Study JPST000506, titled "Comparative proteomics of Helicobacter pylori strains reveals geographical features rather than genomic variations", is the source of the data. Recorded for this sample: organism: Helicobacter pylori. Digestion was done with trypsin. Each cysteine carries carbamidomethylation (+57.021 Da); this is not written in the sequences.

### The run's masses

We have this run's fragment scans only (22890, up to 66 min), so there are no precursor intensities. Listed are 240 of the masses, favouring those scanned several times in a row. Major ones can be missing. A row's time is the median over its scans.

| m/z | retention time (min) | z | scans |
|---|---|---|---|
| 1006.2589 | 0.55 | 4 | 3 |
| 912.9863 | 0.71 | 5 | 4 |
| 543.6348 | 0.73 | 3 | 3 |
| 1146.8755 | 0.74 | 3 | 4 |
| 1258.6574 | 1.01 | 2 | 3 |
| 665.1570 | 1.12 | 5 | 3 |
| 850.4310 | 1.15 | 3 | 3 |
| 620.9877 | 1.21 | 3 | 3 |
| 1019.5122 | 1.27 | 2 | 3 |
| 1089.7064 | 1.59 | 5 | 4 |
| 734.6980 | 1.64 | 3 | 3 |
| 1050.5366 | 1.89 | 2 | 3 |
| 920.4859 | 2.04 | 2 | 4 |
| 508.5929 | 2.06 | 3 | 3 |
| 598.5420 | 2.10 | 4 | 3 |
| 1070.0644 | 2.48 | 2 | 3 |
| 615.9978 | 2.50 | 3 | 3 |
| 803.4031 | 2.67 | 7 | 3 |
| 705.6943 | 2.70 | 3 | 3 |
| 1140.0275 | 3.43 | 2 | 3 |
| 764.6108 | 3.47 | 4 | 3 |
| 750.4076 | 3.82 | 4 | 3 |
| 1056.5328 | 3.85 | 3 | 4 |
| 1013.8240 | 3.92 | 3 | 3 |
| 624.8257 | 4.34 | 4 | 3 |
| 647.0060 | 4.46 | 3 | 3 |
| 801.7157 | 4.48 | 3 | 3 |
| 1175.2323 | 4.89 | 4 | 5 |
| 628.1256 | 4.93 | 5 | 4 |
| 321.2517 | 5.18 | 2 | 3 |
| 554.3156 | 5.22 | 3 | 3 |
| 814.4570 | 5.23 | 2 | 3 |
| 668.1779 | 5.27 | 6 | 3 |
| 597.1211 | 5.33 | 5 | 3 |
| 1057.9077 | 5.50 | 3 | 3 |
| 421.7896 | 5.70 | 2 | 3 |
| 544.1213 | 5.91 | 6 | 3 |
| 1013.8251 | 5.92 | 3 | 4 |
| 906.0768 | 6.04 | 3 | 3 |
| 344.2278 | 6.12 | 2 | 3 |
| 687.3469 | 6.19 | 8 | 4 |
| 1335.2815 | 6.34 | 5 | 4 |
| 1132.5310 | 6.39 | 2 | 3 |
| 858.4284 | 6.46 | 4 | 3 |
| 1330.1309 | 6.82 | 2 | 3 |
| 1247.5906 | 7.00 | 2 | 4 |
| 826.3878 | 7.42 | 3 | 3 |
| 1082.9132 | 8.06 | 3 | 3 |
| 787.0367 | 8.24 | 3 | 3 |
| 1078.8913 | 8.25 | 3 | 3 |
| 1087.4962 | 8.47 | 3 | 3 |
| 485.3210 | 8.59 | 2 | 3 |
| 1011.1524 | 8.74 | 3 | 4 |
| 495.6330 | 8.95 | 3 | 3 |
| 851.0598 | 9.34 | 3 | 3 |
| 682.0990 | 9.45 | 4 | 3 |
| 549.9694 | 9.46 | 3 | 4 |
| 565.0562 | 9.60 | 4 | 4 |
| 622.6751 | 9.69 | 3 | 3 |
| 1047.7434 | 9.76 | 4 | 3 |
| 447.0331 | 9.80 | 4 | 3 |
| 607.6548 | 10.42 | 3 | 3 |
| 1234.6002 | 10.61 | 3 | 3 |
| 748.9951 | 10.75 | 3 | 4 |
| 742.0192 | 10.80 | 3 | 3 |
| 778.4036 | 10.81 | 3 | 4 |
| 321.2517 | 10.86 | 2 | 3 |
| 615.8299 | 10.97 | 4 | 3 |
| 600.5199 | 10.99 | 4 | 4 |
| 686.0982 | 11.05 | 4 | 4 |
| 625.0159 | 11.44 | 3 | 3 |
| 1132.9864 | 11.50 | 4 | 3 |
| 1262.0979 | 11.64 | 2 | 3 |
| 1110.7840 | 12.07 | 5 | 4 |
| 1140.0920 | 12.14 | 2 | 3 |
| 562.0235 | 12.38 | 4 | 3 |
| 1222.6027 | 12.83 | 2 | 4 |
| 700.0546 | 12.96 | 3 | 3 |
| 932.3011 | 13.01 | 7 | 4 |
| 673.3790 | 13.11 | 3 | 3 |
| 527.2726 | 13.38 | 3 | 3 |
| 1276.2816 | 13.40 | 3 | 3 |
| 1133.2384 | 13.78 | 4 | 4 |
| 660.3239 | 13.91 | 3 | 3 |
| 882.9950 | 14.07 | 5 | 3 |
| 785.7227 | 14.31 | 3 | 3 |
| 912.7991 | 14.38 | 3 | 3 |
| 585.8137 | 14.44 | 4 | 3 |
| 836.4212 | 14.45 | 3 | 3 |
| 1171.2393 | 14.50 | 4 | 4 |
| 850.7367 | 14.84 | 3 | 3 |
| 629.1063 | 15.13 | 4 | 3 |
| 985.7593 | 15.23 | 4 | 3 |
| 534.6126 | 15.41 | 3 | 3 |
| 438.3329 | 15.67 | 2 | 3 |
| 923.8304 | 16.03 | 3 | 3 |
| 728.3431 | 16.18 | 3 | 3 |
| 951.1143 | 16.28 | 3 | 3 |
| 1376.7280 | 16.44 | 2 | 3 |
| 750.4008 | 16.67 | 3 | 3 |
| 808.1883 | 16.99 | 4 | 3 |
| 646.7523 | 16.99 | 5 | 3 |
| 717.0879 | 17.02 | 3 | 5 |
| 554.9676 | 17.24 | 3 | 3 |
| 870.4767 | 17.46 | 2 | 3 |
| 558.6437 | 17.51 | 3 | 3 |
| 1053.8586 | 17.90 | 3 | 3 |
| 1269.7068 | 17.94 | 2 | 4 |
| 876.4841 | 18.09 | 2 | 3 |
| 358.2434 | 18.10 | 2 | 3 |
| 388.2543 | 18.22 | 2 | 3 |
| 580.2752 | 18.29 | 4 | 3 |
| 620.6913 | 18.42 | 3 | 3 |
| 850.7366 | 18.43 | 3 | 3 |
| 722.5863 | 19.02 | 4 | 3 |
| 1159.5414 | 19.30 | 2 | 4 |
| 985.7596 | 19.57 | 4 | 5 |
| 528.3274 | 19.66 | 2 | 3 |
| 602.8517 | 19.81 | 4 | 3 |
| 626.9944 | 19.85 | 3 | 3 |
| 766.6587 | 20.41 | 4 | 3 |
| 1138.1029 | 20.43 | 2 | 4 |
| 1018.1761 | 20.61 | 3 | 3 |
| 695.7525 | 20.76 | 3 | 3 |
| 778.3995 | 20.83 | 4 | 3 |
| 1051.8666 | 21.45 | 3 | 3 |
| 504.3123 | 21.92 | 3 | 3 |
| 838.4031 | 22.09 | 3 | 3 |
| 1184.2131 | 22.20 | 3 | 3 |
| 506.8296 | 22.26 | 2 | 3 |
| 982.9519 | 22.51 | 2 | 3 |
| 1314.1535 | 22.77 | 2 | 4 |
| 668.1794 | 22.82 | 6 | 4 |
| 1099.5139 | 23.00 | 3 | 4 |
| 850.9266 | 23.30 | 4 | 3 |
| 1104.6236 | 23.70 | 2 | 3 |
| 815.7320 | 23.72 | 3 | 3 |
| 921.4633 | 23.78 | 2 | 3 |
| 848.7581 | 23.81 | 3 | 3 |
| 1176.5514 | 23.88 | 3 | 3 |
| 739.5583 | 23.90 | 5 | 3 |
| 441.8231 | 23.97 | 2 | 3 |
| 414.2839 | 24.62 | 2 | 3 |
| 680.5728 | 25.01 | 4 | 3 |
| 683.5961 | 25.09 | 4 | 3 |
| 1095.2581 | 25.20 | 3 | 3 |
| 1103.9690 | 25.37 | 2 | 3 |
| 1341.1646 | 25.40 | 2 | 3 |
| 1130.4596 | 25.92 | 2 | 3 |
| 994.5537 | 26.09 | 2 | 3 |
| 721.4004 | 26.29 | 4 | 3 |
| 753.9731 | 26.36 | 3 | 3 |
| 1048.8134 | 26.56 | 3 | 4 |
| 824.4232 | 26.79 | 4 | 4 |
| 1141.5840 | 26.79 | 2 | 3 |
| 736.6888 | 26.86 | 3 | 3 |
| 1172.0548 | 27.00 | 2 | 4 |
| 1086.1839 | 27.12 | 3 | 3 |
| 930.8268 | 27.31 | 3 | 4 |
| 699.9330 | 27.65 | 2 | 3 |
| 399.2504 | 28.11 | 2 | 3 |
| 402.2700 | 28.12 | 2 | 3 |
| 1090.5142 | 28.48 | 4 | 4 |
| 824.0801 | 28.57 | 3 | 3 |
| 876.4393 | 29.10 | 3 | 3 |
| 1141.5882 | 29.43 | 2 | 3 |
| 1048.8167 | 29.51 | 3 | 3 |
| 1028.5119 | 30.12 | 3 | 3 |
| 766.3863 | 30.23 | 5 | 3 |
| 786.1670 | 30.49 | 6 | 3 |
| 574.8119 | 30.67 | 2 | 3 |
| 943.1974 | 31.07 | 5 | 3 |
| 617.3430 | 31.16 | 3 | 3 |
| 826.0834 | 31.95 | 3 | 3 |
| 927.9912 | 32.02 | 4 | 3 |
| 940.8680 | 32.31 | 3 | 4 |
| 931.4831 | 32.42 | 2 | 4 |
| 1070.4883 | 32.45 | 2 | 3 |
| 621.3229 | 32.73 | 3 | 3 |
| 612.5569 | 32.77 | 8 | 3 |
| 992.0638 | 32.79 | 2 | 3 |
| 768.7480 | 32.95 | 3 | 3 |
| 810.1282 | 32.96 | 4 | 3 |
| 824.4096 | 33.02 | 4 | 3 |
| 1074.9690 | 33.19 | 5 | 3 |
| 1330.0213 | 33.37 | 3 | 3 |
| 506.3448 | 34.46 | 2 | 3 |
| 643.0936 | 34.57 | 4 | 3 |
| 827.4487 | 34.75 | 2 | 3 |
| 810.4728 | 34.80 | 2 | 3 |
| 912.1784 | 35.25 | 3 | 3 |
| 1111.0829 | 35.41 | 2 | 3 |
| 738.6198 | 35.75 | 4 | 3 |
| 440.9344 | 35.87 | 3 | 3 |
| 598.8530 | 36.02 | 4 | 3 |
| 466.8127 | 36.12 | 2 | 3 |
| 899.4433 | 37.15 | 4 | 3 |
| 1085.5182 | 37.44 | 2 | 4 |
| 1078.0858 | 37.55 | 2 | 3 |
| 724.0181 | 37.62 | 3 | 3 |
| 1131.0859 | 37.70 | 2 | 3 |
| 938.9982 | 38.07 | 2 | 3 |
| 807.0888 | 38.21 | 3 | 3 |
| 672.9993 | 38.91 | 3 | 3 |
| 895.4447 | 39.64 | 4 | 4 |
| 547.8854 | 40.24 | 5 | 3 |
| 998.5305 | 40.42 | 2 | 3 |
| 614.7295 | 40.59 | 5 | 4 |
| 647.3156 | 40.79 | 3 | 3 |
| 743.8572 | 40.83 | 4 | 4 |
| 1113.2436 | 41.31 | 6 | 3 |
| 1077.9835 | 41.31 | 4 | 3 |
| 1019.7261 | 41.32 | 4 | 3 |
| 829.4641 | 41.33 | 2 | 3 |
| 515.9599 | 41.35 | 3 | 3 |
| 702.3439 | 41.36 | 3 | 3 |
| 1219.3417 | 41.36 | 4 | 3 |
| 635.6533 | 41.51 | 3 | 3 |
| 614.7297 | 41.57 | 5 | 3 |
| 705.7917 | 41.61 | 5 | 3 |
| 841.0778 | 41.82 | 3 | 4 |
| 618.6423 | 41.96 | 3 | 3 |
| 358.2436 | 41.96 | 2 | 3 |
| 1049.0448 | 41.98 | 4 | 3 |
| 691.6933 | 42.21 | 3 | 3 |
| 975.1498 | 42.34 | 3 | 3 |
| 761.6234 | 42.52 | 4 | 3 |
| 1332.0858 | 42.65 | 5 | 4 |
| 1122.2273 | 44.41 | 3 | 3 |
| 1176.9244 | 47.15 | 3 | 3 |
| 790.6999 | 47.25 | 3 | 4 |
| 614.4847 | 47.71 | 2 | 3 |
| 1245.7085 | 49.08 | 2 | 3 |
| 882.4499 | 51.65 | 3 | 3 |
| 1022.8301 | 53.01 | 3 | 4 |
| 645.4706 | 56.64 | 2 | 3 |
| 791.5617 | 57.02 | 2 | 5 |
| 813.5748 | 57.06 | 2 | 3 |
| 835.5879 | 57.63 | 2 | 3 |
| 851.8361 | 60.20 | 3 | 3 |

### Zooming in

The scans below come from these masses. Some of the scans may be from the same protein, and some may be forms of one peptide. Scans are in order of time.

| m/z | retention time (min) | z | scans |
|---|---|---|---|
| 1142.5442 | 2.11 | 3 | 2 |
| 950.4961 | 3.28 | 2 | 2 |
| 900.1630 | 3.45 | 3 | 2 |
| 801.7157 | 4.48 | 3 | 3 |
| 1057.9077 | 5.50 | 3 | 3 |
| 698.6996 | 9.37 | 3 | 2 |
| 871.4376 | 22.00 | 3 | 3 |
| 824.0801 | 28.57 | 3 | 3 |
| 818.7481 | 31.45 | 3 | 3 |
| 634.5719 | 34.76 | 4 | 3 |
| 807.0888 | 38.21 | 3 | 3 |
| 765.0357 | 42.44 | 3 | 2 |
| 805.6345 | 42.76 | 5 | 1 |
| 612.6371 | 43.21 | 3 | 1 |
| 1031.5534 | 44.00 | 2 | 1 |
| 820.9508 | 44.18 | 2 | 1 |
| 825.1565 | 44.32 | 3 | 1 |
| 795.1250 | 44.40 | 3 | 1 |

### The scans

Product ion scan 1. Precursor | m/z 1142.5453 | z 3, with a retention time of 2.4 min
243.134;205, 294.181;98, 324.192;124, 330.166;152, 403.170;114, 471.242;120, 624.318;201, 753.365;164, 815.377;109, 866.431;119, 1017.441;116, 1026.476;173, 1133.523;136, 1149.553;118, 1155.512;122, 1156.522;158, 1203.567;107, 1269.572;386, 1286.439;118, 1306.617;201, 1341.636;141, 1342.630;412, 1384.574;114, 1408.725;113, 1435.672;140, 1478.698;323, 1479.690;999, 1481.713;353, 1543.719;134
Annotated peaks: 243.134: int. LE | 294.181: y2 | 324.192: b3-H2O | 330.166: int. LES | 471.242: b4 | 624.318: y5 | 753.365: y6 | 866.431: y7 | 1026.476: y8 | 1155.512: y9 | 1156.522: y9 isotope | 1269.572: y10 | 1341.636: y22²⁺ | 1479.690: y12
Peptide call: EVLESWANAEWFLNKEPLNECIEACVFK (probable)
Source protein: Aconitate hydratase B (acnB, P56418)

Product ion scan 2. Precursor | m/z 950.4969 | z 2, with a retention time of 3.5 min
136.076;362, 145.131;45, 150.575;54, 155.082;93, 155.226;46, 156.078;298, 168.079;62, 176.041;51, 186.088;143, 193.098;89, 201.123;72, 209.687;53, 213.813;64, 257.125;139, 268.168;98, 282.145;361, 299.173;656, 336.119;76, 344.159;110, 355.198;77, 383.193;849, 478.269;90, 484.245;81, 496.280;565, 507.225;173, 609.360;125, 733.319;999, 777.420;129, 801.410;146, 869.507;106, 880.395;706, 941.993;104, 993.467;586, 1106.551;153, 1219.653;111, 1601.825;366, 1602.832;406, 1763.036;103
Annotated peaks: 136.076: imm. Y | 155.082: int. PG | 156.078: y1 | 168.079: b2-H2O | 186.088: b2 | 257.125: y2 | 268.168: int. GLP | 282.145: b3-NH3 | 299.173: b3 | 344.159: y3 | 383.193: int. PGLD | 496.280: int. PGLDL | 507.225: y4 | 609.360: int. PGLDLI | 733.319: y6 | 777.420: b8-NH3 | 801.410: y14²⁺ | 880.395: y7 | 941.993: parent-NH3²⁺ | 993.467: y8 | 1106.551: y9 | 1219.653: y10 | 1601.825: y14 | 1602.832: y14 isotope
Peptide call: QGLPGLDLIIFPEYSTH (secure)
Source protein: Aliphatic amidase (amiE, Q9ZME1)

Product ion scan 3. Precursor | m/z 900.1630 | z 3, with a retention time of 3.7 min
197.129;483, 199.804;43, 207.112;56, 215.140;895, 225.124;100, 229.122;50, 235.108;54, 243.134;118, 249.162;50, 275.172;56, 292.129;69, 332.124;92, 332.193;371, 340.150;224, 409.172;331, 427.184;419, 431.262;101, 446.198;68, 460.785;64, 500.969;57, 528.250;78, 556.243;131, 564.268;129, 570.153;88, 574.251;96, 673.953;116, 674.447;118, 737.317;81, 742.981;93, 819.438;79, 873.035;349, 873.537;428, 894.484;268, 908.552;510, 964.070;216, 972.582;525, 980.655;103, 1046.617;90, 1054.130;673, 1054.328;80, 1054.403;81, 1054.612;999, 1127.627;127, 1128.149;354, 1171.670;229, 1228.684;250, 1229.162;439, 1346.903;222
Annotated peaks: 207.112: int. SF-CO | 215.140: a2 | 225.124: b2-H2O | 235.108: int. SF | 243.134: b2 | 275.172: y3 | 292.129: int. YQ | 332.193: y4 | 340.150: b3-H2O | 427.184: b4-H2O | 431.262: y5 | 574.251: b5-H2O | 673.953: y13²⁺ | 737.317: b6-H2O | 873.035: y16²⁺ | 873.537: y16²⁺ isotope | 894.484: parent-NH3³⁺ | 908.552: y17²⁺ | 964.070: y18-NH3²⁺ | 972.582: y18²⁺ | 980.655: y10 | 1054.130: y19²⁺ | 1228.684: y22²⁺ | 1346.903: y13
Peptide call: EIDSFYQAFNHPLRPLLLIVGGAK (probable)
Source protein: Phosphoglycerate kinase (pgk, P56154)

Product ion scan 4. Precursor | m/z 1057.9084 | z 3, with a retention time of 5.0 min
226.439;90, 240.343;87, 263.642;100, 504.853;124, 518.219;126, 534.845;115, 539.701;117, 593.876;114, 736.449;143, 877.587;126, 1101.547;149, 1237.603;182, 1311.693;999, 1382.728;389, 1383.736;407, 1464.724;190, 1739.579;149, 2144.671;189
Annotated peaks: 736.449: b7 | 1101.547: y9 | 1311.693: y11 | 1382.728: y12 | 1383.736: y12 isotope | 1464.724: b14
Peptide call: NIPQALVDQLEEGGILVAPIQENNEQVIK (uncertain)
Source protein: a variant or close relative of Protein-L-isoaspartate O-methyltransferase (pcm, P56133), if the peptide is right

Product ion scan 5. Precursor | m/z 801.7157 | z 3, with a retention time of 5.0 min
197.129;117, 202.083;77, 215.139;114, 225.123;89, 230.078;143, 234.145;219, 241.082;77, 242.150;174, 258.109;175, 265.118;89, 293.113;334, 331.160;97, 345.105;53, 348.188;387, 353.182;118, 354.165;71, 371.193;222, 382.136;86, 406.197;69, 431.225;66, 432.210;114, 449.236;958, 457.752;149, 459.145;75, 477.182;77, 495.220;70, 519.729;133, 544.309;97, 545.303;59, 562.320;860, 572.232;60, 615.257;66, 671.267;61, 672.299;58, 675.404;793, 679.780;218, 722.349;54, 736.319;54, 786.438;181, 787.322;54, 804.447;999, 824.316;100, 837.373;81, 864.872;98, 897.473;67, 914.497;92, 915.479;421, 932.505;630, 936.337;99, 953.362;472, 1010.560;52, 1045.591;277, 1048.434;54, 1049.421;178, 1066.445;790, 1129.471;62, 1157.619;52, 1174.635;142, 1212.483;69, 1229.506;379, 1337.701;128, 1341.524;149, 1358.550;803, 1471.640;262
Annotated peaks: 197.129: int. LT-H2O | 202.083: a2 | 215.139: int. LT | 225.123: y4²⁺ | 230.078: b2 | 234.145: y2 | 242.150: int. LQ | 258.109: int. QE | 265.118: int. YE-CO | 293.113: int. YE | 331.160: y3-NH3 | 345.105: b3 | 348.188: y3 | 353.182: int. ELQ-H2O | 371.193: int. ELQ | 382.136: int. DHE | 406.197: int. EIY | 431.225: y4-H2O | 432.210: y4-NH3 | 449.236: y4 | 457.752: y8-H2O²⁺ | 459.145: b4 | 477.182: b8²⁺ | 495.220: int. IDHE | 544.309: y5-H2O | 562.320: y5 | 572.232: b5 | 615.257: b10²⁺ | 671.267: b11-NH3²⁺ | 675.404: y6 | 679.780: b11²⁺ | 736.319: b12²⁺ | 786.438: y7-H2O | 804.447: y7 | 824.316: b7 | 864.872: b14²⁺ | 914.497: y8-H2O | 915.479: y8-NH3 | 932.505: y8 | 936.337: b8-NH3 | 953.362: b8 | 1045.591: y9 | 1048.434: b9-H2O | 1049.421: b9-NH3 | 1066.445: b9 | 1174.635: y10 | 1212.483: b10-NH3 | 1229.506: b10 | 1337.701: y11 | 1341.524: b11-NH3 | 1358.550: b11 | 1471.640: b12
Peptide call: NDDNIDHEIYELQEILTNSK (secure)
Source protein: DUF5644 domain-containing protein (HGK51_02260, A0ABD7CCE0)

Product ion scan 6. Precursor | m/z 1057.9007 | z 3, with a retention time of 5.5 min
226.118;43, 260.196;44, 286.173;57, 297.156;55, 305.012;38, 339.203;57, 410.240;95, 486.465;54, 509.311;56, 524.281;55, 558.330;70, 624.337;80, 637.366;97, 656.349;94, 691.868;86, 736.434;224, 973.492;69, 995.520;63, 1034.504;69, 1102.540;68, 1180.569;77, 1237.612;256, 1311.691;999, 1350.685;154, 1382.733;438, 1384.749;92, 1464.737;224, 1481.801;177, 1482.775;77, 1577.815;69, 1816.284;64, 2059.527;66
Annotated peaks: 226.118: int. PQ | 260.196: y2 | 297.156: int. PQA | 339.203: int. IPQ | 410.240: int. IPQA | 509.311: int. PQALV | 524.281: b5 | 624.337: int. PQALVD | 637.366: b6 | 656.349: y11²⁺ | 691.868: y12²⁺ | 736.434: b7 | 973.492: y8 | 1311.691: y11 | 1350.685: b12 | 1382.733: y12 | 1464.737: b14 | 1481.801: y13 | 1577.815: b15
Peptide call: NIPQALVDQLEEGGILVAPIQENNEQVIK (probable)
Source protein: a variant or close relative of Protein-L-isoaspartate O-methyltransferase (pcm, P56133)

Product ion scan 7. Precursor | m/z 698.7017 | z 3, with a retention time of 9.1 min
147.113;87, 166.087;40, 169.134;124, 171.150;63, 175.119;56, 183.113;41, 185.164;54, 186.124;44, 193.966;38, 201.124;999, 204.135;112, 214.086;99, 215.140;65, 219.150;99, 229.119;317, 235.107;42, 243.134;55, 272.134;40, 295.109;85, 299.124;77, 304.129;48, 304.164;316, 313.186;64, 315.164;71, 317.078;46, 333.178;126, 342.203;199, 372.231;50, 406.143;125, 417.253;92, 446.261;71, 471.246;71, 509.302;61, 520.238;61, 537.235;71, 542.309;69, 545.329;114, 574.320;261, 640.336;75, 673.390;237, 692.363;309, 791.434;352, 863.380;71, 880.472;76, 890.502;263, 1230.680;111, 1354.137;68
Annotated peaks: 147.113: y1 | 186.124: y2-H2O | 201.124: a2 | 204.135: y2 | 215.140: int. IE-CO | 229.119: b2 | 243.134: int. IE | 315.164: y3-H2O | 333.178: y3 | 342.203: b3 | 446.261: y4 | 471.246: b4 | 537.235: int. IEFM(ox) | 545.329: y5 | 692.363: y6 | 791.434: y7 | 890.502: y8 | 1230.680: y12
Peptide call: DLIEFM(ox)VSGPVVVM(ox)VLEGK (secure)
Source protein: Nucleoside diphosphate kinase (ndk, P56075)

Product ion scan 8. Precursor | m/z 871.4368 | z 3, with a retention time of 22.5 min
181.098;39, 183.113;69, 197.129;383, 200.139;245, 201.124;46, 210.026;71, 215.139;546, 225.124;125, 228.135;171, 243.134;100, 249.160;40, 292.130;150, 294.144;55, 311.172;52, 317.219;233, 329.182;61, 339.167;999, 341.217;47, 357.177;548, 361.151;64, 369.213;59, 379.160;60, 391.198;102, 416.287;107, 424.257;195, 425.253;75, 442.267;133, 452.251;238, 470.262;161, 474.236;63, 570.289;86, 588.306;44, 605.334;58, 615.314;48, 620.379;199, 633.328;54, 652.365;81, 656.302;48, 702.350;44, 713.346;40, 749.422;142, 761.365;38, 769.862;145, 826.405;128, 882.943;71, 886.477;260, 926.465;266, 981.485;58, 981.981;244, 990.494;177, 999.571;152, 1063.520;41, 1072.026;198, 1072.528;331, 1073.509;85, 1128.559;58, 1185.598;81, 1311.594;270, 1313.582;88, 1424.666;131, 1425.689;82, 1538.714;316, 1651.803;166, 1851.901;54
Annotated peaks: 200.139: a3 | 228.135: b3 | 329.182: a4 | 339.167: b4-H2O | 357.177: b4 | 442.267: a5 | 452.251: b5-H2O | 470.262: b5 | 1072.026: y18²⁺ | 1072.528: y18²⁺ isotope | 1128.559: y19²⁺
Peptide call: GGLEIDPKCLVYFGVRSTEQSEK (uncertain)
Source protein: a variant or close relative of Arginase (A0A6F8E8G8), if the peptide is right

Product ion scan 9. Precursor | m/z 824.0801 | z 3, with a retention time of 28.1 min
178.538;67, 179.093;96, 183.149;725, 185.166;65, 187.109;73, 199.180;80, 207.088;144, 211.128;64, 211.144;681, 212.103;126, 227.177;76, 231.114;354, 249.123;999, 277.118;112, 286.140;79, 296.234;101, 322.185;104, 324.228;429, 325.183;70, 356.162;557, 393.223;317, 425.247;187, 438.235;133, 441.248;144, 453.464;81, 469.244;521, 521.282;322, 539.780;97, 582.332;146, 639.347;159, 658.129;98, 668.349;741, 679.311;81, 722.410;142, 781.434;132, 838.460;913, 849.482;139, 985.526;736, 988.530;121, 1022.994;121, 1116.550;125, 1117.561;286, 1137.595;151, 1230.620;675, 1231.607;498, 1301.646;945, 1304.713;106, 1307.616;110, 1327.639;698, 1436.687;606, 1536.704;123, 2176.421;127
Annotated peaks: 183.149: int. PL-CO | 199.180: int. LI-CO | 211.144: int. PL | 227.177: int. LI | 249.123: a2 | 277.118: b2 | 322.185: y2 | 324.228: int. PLI | 356.162: b3-H2O | 393.223: y3 | 469.244: b4-H2O | 521.282: y4 | 582.332: b5-H2O | 668.349: y5 | 781.434: y6 | 838.460: y7 | 985.526: y8 | 1116.550: y9 | 1230.620: y10 | 1301.646: y11
Peptide call: EFPLILSSEH(ox)ANMFGIFQAFR (favoured); else EFPLILSSEHANM(ox)FGIFQAFR (outside chance)
The doubt is over which residue is modified.
Source protein: Arginase (A0A6F8E8G8)

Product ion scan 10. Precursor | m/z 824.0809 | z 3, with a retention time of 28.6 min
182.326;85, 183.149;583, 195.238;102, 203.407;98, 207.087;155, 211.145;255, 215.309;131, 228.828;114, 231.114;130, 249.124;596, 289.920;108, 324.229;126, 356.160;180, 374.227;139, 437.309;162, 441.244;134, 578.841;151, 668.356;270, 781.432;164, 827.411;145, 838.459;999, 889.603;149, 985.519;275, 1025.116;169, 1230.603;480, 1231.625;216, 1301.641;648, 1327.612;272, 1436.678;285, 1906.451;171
Annotated peaks: 249.124: a2 | 324.229: int. PLI | 356.160: b3-H2O | 437.309: int. PLIL | 668.356: y5 | 781.432: y6 | 838.459: y7 | 985.519: y8
Peptide call: EFPLILSSEHANM(ox)FGIFQAFR (uncertain)
Source protein: Arginase (A0A6F8E8G8), if the peptide is right

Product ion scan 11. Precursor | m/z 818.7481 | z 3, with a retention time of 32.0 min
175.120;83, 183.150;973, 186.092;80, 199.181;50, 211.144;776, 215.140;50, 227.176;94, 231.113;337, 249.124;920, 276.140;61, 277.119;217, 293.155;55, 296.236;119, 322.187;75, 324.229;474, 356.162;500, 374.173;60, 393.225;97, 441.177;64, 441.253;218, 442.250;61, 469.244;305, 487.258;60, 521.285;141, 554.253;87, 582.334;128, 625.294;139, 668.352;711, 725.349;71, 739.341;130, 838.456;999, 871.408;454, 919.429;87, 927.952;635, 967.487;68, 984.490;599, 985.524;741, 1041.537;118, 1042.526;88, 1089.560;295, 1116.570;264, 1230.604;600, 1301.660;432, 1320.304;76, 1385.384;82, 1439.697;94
Annotated peaks: 175.120: y1 | 183.150: int. PL-CO | 199.181: int. LI-CO | 211.144: int. PL | 227.176: int. LI | 249.124: a2 | 277.119: b2 | 322.187: y2 | 324.229: int. PLI | 356.162: b3-H2O | 374.173: b3 | 393.225: y3 | 441.177: int. SSEH | 469.244: b4-H2O | 487.258: b4 | 521.285: y4 | 582.334: b5-H2O | 668.352: y5 | 838.456: y7 | 871.408: y15²⁺ | 919.429: y16-NH3²⁺ | 927.952: y16²⁺ | 967.487: b17²⁺ | 984.490: y17²⁺ | 985.524: y8 | 1089.560: y19²⁺ | 1116.570: y9 | 1230.604: y10 | 1301.660: y11
Peptide call: EFPLILSSEHANMFGIFQAFR (secure)
Source protein: Arginase (A0A6F8E8G8)

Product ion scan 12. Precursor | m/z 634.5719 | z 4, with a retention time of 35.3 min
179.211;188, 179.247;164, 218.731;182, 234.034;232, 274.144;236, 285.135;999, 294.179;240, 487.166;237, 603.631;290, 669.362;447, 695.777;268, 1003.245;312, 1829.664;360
Annotated peaks: 285.135: b2 | 294.179: y2 | 669.362: y5
Peptide call: FHPIKEDFDFLTTGAFEVFFK (uncertain)
Source protein: 3,4-dihydroxy-2-butanone 4-phosphate synthase (ribB, Q9L3S1), if the peptide is right

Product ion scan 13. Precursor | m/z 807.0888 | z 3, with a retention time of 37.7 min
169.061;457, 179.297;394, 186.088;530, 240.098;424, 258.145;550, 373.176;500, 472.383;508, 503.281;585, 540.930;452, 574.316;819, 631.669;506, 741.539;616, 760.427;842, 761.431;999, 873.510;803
Annotated peaks: 169.061: b2-NH3 | 186.088: b2 | 240.098: b3-NH3 | 258.145: y2-H2O | 373.176: y3-NH3 | 503.281: y4 | 574.316: y5 | 760.427: y7 | 873.510: y8
Peptide call: NAASLSADGALNLYNALSVALNEK (uncertain)
Source protein: a variant or close relative of Probable L-asparaginase (ansA, Q9ZLB9), if the peptide is right

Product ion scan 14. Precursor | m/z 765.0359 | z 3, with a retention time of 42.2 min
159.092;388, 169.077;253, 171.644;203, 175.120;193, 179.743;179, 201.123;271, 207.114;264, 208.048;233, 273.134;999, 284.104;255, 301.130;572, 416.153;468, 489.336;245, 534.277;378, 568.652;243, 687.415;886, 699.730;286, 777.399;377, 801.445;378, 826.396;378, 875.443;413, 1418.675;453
Annotated peaks: 159.092: imm. W | 175.120: y1 | 273.134: a2 | 284.104: b2-NH3 | 301.130: b2 | 416.153: b3 | 826.396: y12²⁺ | 875.443: y6 | 1418.675: b11
Peptide call: NWDILAYYNHQNIFYYR (probable)
Source protein: Heme transporter BhuA (bhuA_1, A0AAD1DAA1)

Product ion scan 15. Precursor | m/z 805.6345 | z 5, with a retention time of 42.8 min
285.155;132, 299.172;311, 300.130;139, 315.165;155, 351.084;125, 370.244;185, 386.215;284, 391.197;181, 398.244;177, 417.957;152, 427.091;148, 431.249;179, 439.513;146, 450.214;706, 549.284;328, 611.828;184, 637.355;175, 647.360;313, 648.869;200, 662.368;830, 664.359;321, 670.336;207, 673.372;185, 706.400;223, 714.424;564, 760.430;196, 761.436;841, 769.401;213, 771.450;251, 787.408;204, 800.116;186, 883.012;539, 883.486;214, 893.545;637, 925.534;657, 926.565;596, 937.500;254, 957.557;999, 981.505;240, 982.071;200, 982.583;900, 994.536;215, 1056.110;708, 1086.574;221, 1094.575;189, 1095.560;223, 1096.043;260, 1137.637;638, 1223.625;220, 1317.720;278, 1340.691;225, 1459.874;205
Annotated peaks: 285.155: int. QGV | 299.172: b3 | 370.244: a4 | 386.215: y4-CH4SO | 398.244: b4 | 450.214: y4 | 549.284: y5 | 611.828: b12²⁺ | 662.368: y6 | 761.436: y7 | 893.545: y17-CH4SO²⁺ | 925.534: y17²⁺ | 957.557: y9 | 1317.720: b13-H2O | 1459.874: y14-CH4SO
Peptide call: IQGVVITHGTDTLEESAYFLNLVLHSTKPVVLVGAM(ox)R (probable)
Source protein: Probable L-asparaginase (ansA, Q9ZLB9)

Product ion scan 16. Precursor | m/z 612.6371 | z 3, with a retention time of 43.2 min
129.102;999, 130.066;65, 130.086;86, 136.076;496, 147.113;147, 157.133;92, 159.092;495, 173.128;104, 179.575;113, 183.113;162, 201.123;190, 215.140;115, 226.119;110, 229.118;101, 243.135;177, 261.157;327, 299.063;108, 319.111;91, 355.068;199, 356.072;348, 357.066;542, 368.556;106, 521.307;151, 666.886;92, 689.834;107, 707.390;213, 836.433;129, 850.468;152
Annotated peaks: 129.102: y1-H2O | 130.086: y1-NH3 | 147.113: y1 | 159.092: imm. W | 201.123: a2 | 229.118: b2 | 261.157: y2 | 521.307: y4 | 707.390: y5 | 836.433: y6
Peptide call: EVLESWANAEWFLNK (probable)
Source protein: Aconitate hydratase B (acnB, P56418)

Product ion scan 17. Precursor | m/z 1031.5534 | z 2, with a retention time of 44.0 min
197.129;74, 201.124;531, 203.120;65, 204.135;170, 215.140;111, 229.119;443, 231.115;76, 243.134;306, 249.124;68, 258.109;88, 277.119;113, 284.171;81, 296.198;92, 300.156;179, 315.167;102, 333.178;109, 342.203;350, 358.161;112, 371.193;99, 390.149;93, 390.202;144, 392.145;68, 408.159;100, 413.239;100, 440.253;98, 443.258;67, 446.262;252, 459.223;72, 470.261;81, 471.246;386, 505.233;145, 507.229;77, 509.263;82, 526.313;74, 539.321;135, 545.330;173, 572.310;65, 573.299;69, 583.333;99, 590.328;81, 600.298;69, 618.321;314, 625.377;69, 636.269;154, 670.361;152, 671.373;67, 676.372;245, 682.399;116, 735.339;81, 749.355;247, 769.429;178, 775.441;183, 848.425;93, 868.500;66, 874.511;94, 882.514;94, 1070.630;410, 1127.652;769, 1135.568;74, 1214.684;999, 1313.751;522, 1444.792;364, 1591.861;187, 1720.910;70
Relative to scan 7, this peptide measures about 31.99 Da lighter. Shared peaks include scan 7's b2, b3, b4, y2, y3, y4 and y5.
Annotated peaks: 197.129: int. PV | 201.124: a2 | 203.120: int. MV-CO | 204.135: y2 | 215.140: int. IE-CO | 229.119: b2 | 231.115: int. MV | 243.134: int. IE | 249.124: int. EF-CO | 277.119: int. EF | 296.198: int. PVV | 300.156: int. LEG | 315.167: y3-H2O | 333.178: y3 | 342.203: b3 | 390.149: int. EFM-H2O | 390.202: int. IEF | 408.159: int. EFM | 446.262: y4 | 471.246: b4 | 507.229: int. EFMV | 545.330: y5 | 618.321: b5 | 625.377: int. PVVVMV | 676.372: y6 | 749.355: b6 | 775.441: y7 | 848.425: b7 | 874.511: y8 | 1070.630: y10 | 1127.652: y11 | 1214.684: y12 | 1313.751: y13 | 1444.792: y14 | 1591.861: y15 | 1720.910: y16
Peptide call: DLIEFMVSGPVVVMVLEGK (secure)
Source protein: Nucleoside diphosphate kinase (ndk, P56075)

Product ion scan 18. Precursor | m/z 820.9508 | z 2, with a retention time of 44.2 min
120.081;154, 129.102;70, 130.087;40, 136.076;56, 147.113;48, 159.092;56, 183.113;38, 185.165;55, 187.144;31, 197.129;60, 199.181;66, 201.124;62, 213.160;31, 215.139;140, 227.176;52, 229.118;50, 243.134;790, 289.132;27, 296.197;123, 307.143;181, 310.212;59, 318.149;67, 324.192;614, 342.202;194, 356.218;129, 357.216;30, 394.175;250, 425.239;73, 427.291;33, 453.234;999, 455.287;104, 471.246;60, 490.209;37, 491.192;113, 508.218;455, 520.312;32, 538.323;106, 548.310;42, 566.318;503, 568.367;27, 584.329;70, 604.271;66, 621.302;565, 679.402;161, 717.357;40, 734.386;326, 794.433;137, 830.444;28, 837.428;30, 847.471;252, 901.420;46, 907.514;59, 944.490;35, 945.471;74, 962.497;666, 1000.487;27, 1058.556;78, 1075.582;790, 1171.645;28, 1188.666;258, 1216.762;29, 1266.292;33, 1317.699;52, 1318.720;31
Annotated peaks: 129.102: y1-H2O | 130.087: y1-NH3 | 147.113: y1 | 183.113: a2 | 185.165: int. VL-CO | 199.181: int. IL-CO | 201.124: int. LD-CO | 213.160: int. VL | 215.139: int. LE-CO | 227.176: int. IL | 229.118: int. LD | 243.134: int. LE | 289.132: y2-H2O | 296.197: a3 | 307.143: y2 | 324.192: b3 | 342.202: int. VLE | 356.218: int. LEI | 394.175: y3 | 425.239: a4 | 453.234: b4 | 455.287: int. VLEI | 471.246: int. EILD | 490.209: y4-H2O | 491.192: y4-NH3 | 508.218: y4 | 538.323: a5 | 548.310: b5-H2O | 566.318: b5 | 604.271: y5-NH3 | 621.302: y5 | 679.402: b6 | 717.357: y6-NH3 | 734.386: y6 | 794.433: b7 | 830.444: y7-NH3 | 847.471: y7 | 907.514: b8 | 944.490: y8-H2O | 945.471: y8-NH3 | 962.497: y8 | 1058.556: y9-NH3 | 1075.582: y9 | 1171.645: y10-NH3 | 1188.666: y10 | 1317.699: y11
Peptide call: (pyro)-QVLEILDLIINSCK (secure)
Source protein: Arginase (A0A6F8E8G8)

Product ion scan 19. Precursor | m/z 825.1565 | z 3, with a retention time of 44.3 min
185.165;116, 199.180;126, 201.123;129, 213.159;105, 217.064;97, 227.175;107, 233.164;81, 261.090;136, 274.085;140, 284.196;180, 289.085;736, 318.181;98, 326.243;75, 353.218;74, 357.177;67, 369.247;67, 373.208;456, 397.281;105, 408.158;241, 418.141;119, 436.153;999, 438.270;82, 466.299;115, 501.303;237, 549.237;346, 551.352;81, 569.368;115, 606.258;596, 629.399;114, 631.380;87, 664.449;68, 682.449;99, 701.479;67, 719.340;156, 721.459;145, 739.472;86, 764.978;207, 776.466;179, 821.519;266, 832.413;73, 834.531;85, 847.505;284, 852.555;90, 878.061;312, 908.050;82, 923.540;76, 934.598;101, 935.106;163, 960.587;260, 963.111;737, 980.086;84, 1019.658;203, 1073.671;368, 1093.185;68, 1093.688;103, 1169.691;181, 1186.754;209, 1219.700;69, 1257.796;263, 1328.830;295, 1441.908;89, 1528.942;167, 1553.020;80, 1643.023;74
Annotated peaks: 284.196: int. LGL | 318.181: int. FLG | 326.243: int. LVL | 369.247: int. LAAI | 373.208: y3 | 501.303: y4 | 629.399: y5 | 721.459: y13²⁺ | 764.978: y14²⁺ | 776.466: y6 | 821.519: y15²⁺ | 847.505: y7 | 960.587: y8 | 1073.671: y9 | 1186.754: y10 | 1257.796: y11 | 1328.830: y12 | 1441.908: y13 | 1528.942: y14
Peptide call: (ac)-MEFLGLVLSLAAILIAFKKPEK (probable); else (ac)-MEFLGVLLSLAAILIAFKKPEK (outside chance)
The peaks leave doubt about the order of one residue pair.
Source protein: Dihydroneopterin aldolase (RGC53_01180, A0AAW8XBE0)

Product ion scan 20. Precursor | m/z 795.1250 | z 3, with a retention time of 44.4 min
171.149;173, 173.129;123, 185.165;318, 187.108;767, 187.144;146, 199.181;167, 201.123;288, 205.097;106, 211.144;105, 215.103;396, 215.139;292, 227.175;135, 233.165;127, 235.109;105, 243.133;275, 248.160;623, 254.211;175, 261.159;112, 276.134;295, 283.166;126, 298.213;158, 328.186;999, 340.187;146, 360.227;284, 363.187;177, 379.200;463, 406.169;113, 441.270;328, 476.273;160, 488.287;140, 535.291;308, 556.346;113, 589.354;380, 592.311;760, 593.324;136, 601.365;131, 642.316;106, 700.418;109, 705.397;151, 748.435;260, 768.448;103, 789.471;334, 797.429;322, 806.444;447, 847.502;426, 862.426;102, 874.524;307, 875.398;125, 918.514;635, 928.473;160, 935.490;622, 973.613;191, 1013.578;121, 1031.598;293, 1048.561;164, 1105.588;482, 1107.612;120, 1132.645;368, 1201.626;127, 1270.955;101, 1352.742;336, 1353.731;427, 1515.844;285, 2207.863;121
Annotated peaks: 205.097: b2 | 248.160: y2 | 276.134: b3 | 360.227: int. VLF | 363.187: y3 | 476.273: y4 | 488.287: b5 | 589.354: y5 | 601.365: b6 | 748.435: b7 | 789.471: y7 | 847.502: b8 | 918.514: y8 | 1013.578: y9-H2O | 1031.598: y9 | 1132.645: y10
Peptide call: FGALVLFVLAGYTLESLIIDTK (secure)
Source protein: a variant or close relative of Uncharacterized protein (B0X41_04690, A0AB36KD79)

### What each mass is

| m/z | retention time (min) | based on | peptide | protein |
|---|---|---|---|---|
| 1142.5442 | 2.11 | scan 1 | EVLESWANAEWFLNKEPLNECIEACVFK | acnB |
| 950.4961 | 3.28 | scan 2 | QGLPGLDLIIFPEYSTH | amiE |
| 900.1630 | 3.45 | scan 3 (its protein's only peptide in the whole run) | EIDSFYQAFNHPLRPLLLIVGGAK | pgk (rests on one peptide) |
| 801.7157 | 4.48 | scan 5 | NDDNIDHEIYELQEILTNSK | DUF5644 domain-containing protein (A0ABD7CCE0) |
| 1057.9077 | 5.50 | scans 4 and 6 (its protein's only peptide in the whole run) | NIPQALVDQLEEGGILVAPIQENNEQVIK | a variant or close relative of pcm (rests on one peptide) |
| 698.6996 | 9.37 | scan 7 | DLIEFM(ox)VSGPVVVM(ox)VLEGK | ndk |
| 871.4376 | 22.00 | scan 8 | GGLEIDPKCLVYFGVRSTEQSEK (uncertain) | a variant or close relative of Arginase (A0A6F8E8G8), if the peptide is right |
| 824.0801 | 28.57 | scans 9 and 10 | EFPLILSSEH(ox)ANMFGIFQAFR (site uncertain) | Arginase (A0A6F8E8G8) |
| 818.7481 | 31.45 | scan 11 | EFPLILSSEHANMFGIFQAFR | Arginase (A0A6F8E8G8) |
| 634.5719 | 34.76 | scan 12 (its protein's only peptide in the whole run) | FHPIKEDFDFLTTGAFEVFFK (uncertain) | ribB, if the peptide is right (rests on one peptide) |
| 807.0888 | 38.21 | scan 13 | NAASLSADGALNLYNALSVALNEK (uncertain) | a variant or close relative of ansA, if the peptide is right |
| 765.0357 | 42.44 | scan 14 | NWDILAYYNHQNIFYYR | Heme transporter BhuA (A0AAD1DAA1) |
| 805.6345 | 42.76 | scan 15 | IQGVVITHGTDTLEESAYFLNLVLHSTKPVVLVGAM(ox)R | ansA |
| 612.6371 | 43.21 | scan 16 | EVLESWANAEWFLNK | acnB |
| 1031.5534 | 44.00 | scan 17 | DLIEFMVSGPVVVMVLEGK | ndk |
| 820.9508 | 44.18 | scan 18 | (pyro)-QVLEILDLIINSCK | Arginase (A0A6F8E8G8) |
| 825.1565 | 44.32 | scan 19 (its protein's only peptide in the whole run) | (ac)-MEFLGLVLSLAAILIAFKKPEK | Dihydroneopterin aldolase (A0AAW8XBE0) (rests on one peptide) |
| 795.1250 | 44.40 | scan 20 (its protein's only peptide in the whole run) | FGALVLFVLAGYTLESLIIDTK | a variant or close relative of Uncharacterized protein (A0AB36KD79) (rests on one peptide) |

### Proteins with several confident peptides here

- Scans 1 and 16: 2 peptides of Aconitate hydratase B (acnB, P56418). These scans cover residues 148-175 of its 852 residues.
- Scans 9, 11 and 18: 2 peptides of Arginase (A0A6F8E8G8). These scans cover residues 82-102 and 297-310 of its 322 residues. Scans 8 and 10 may belong here too.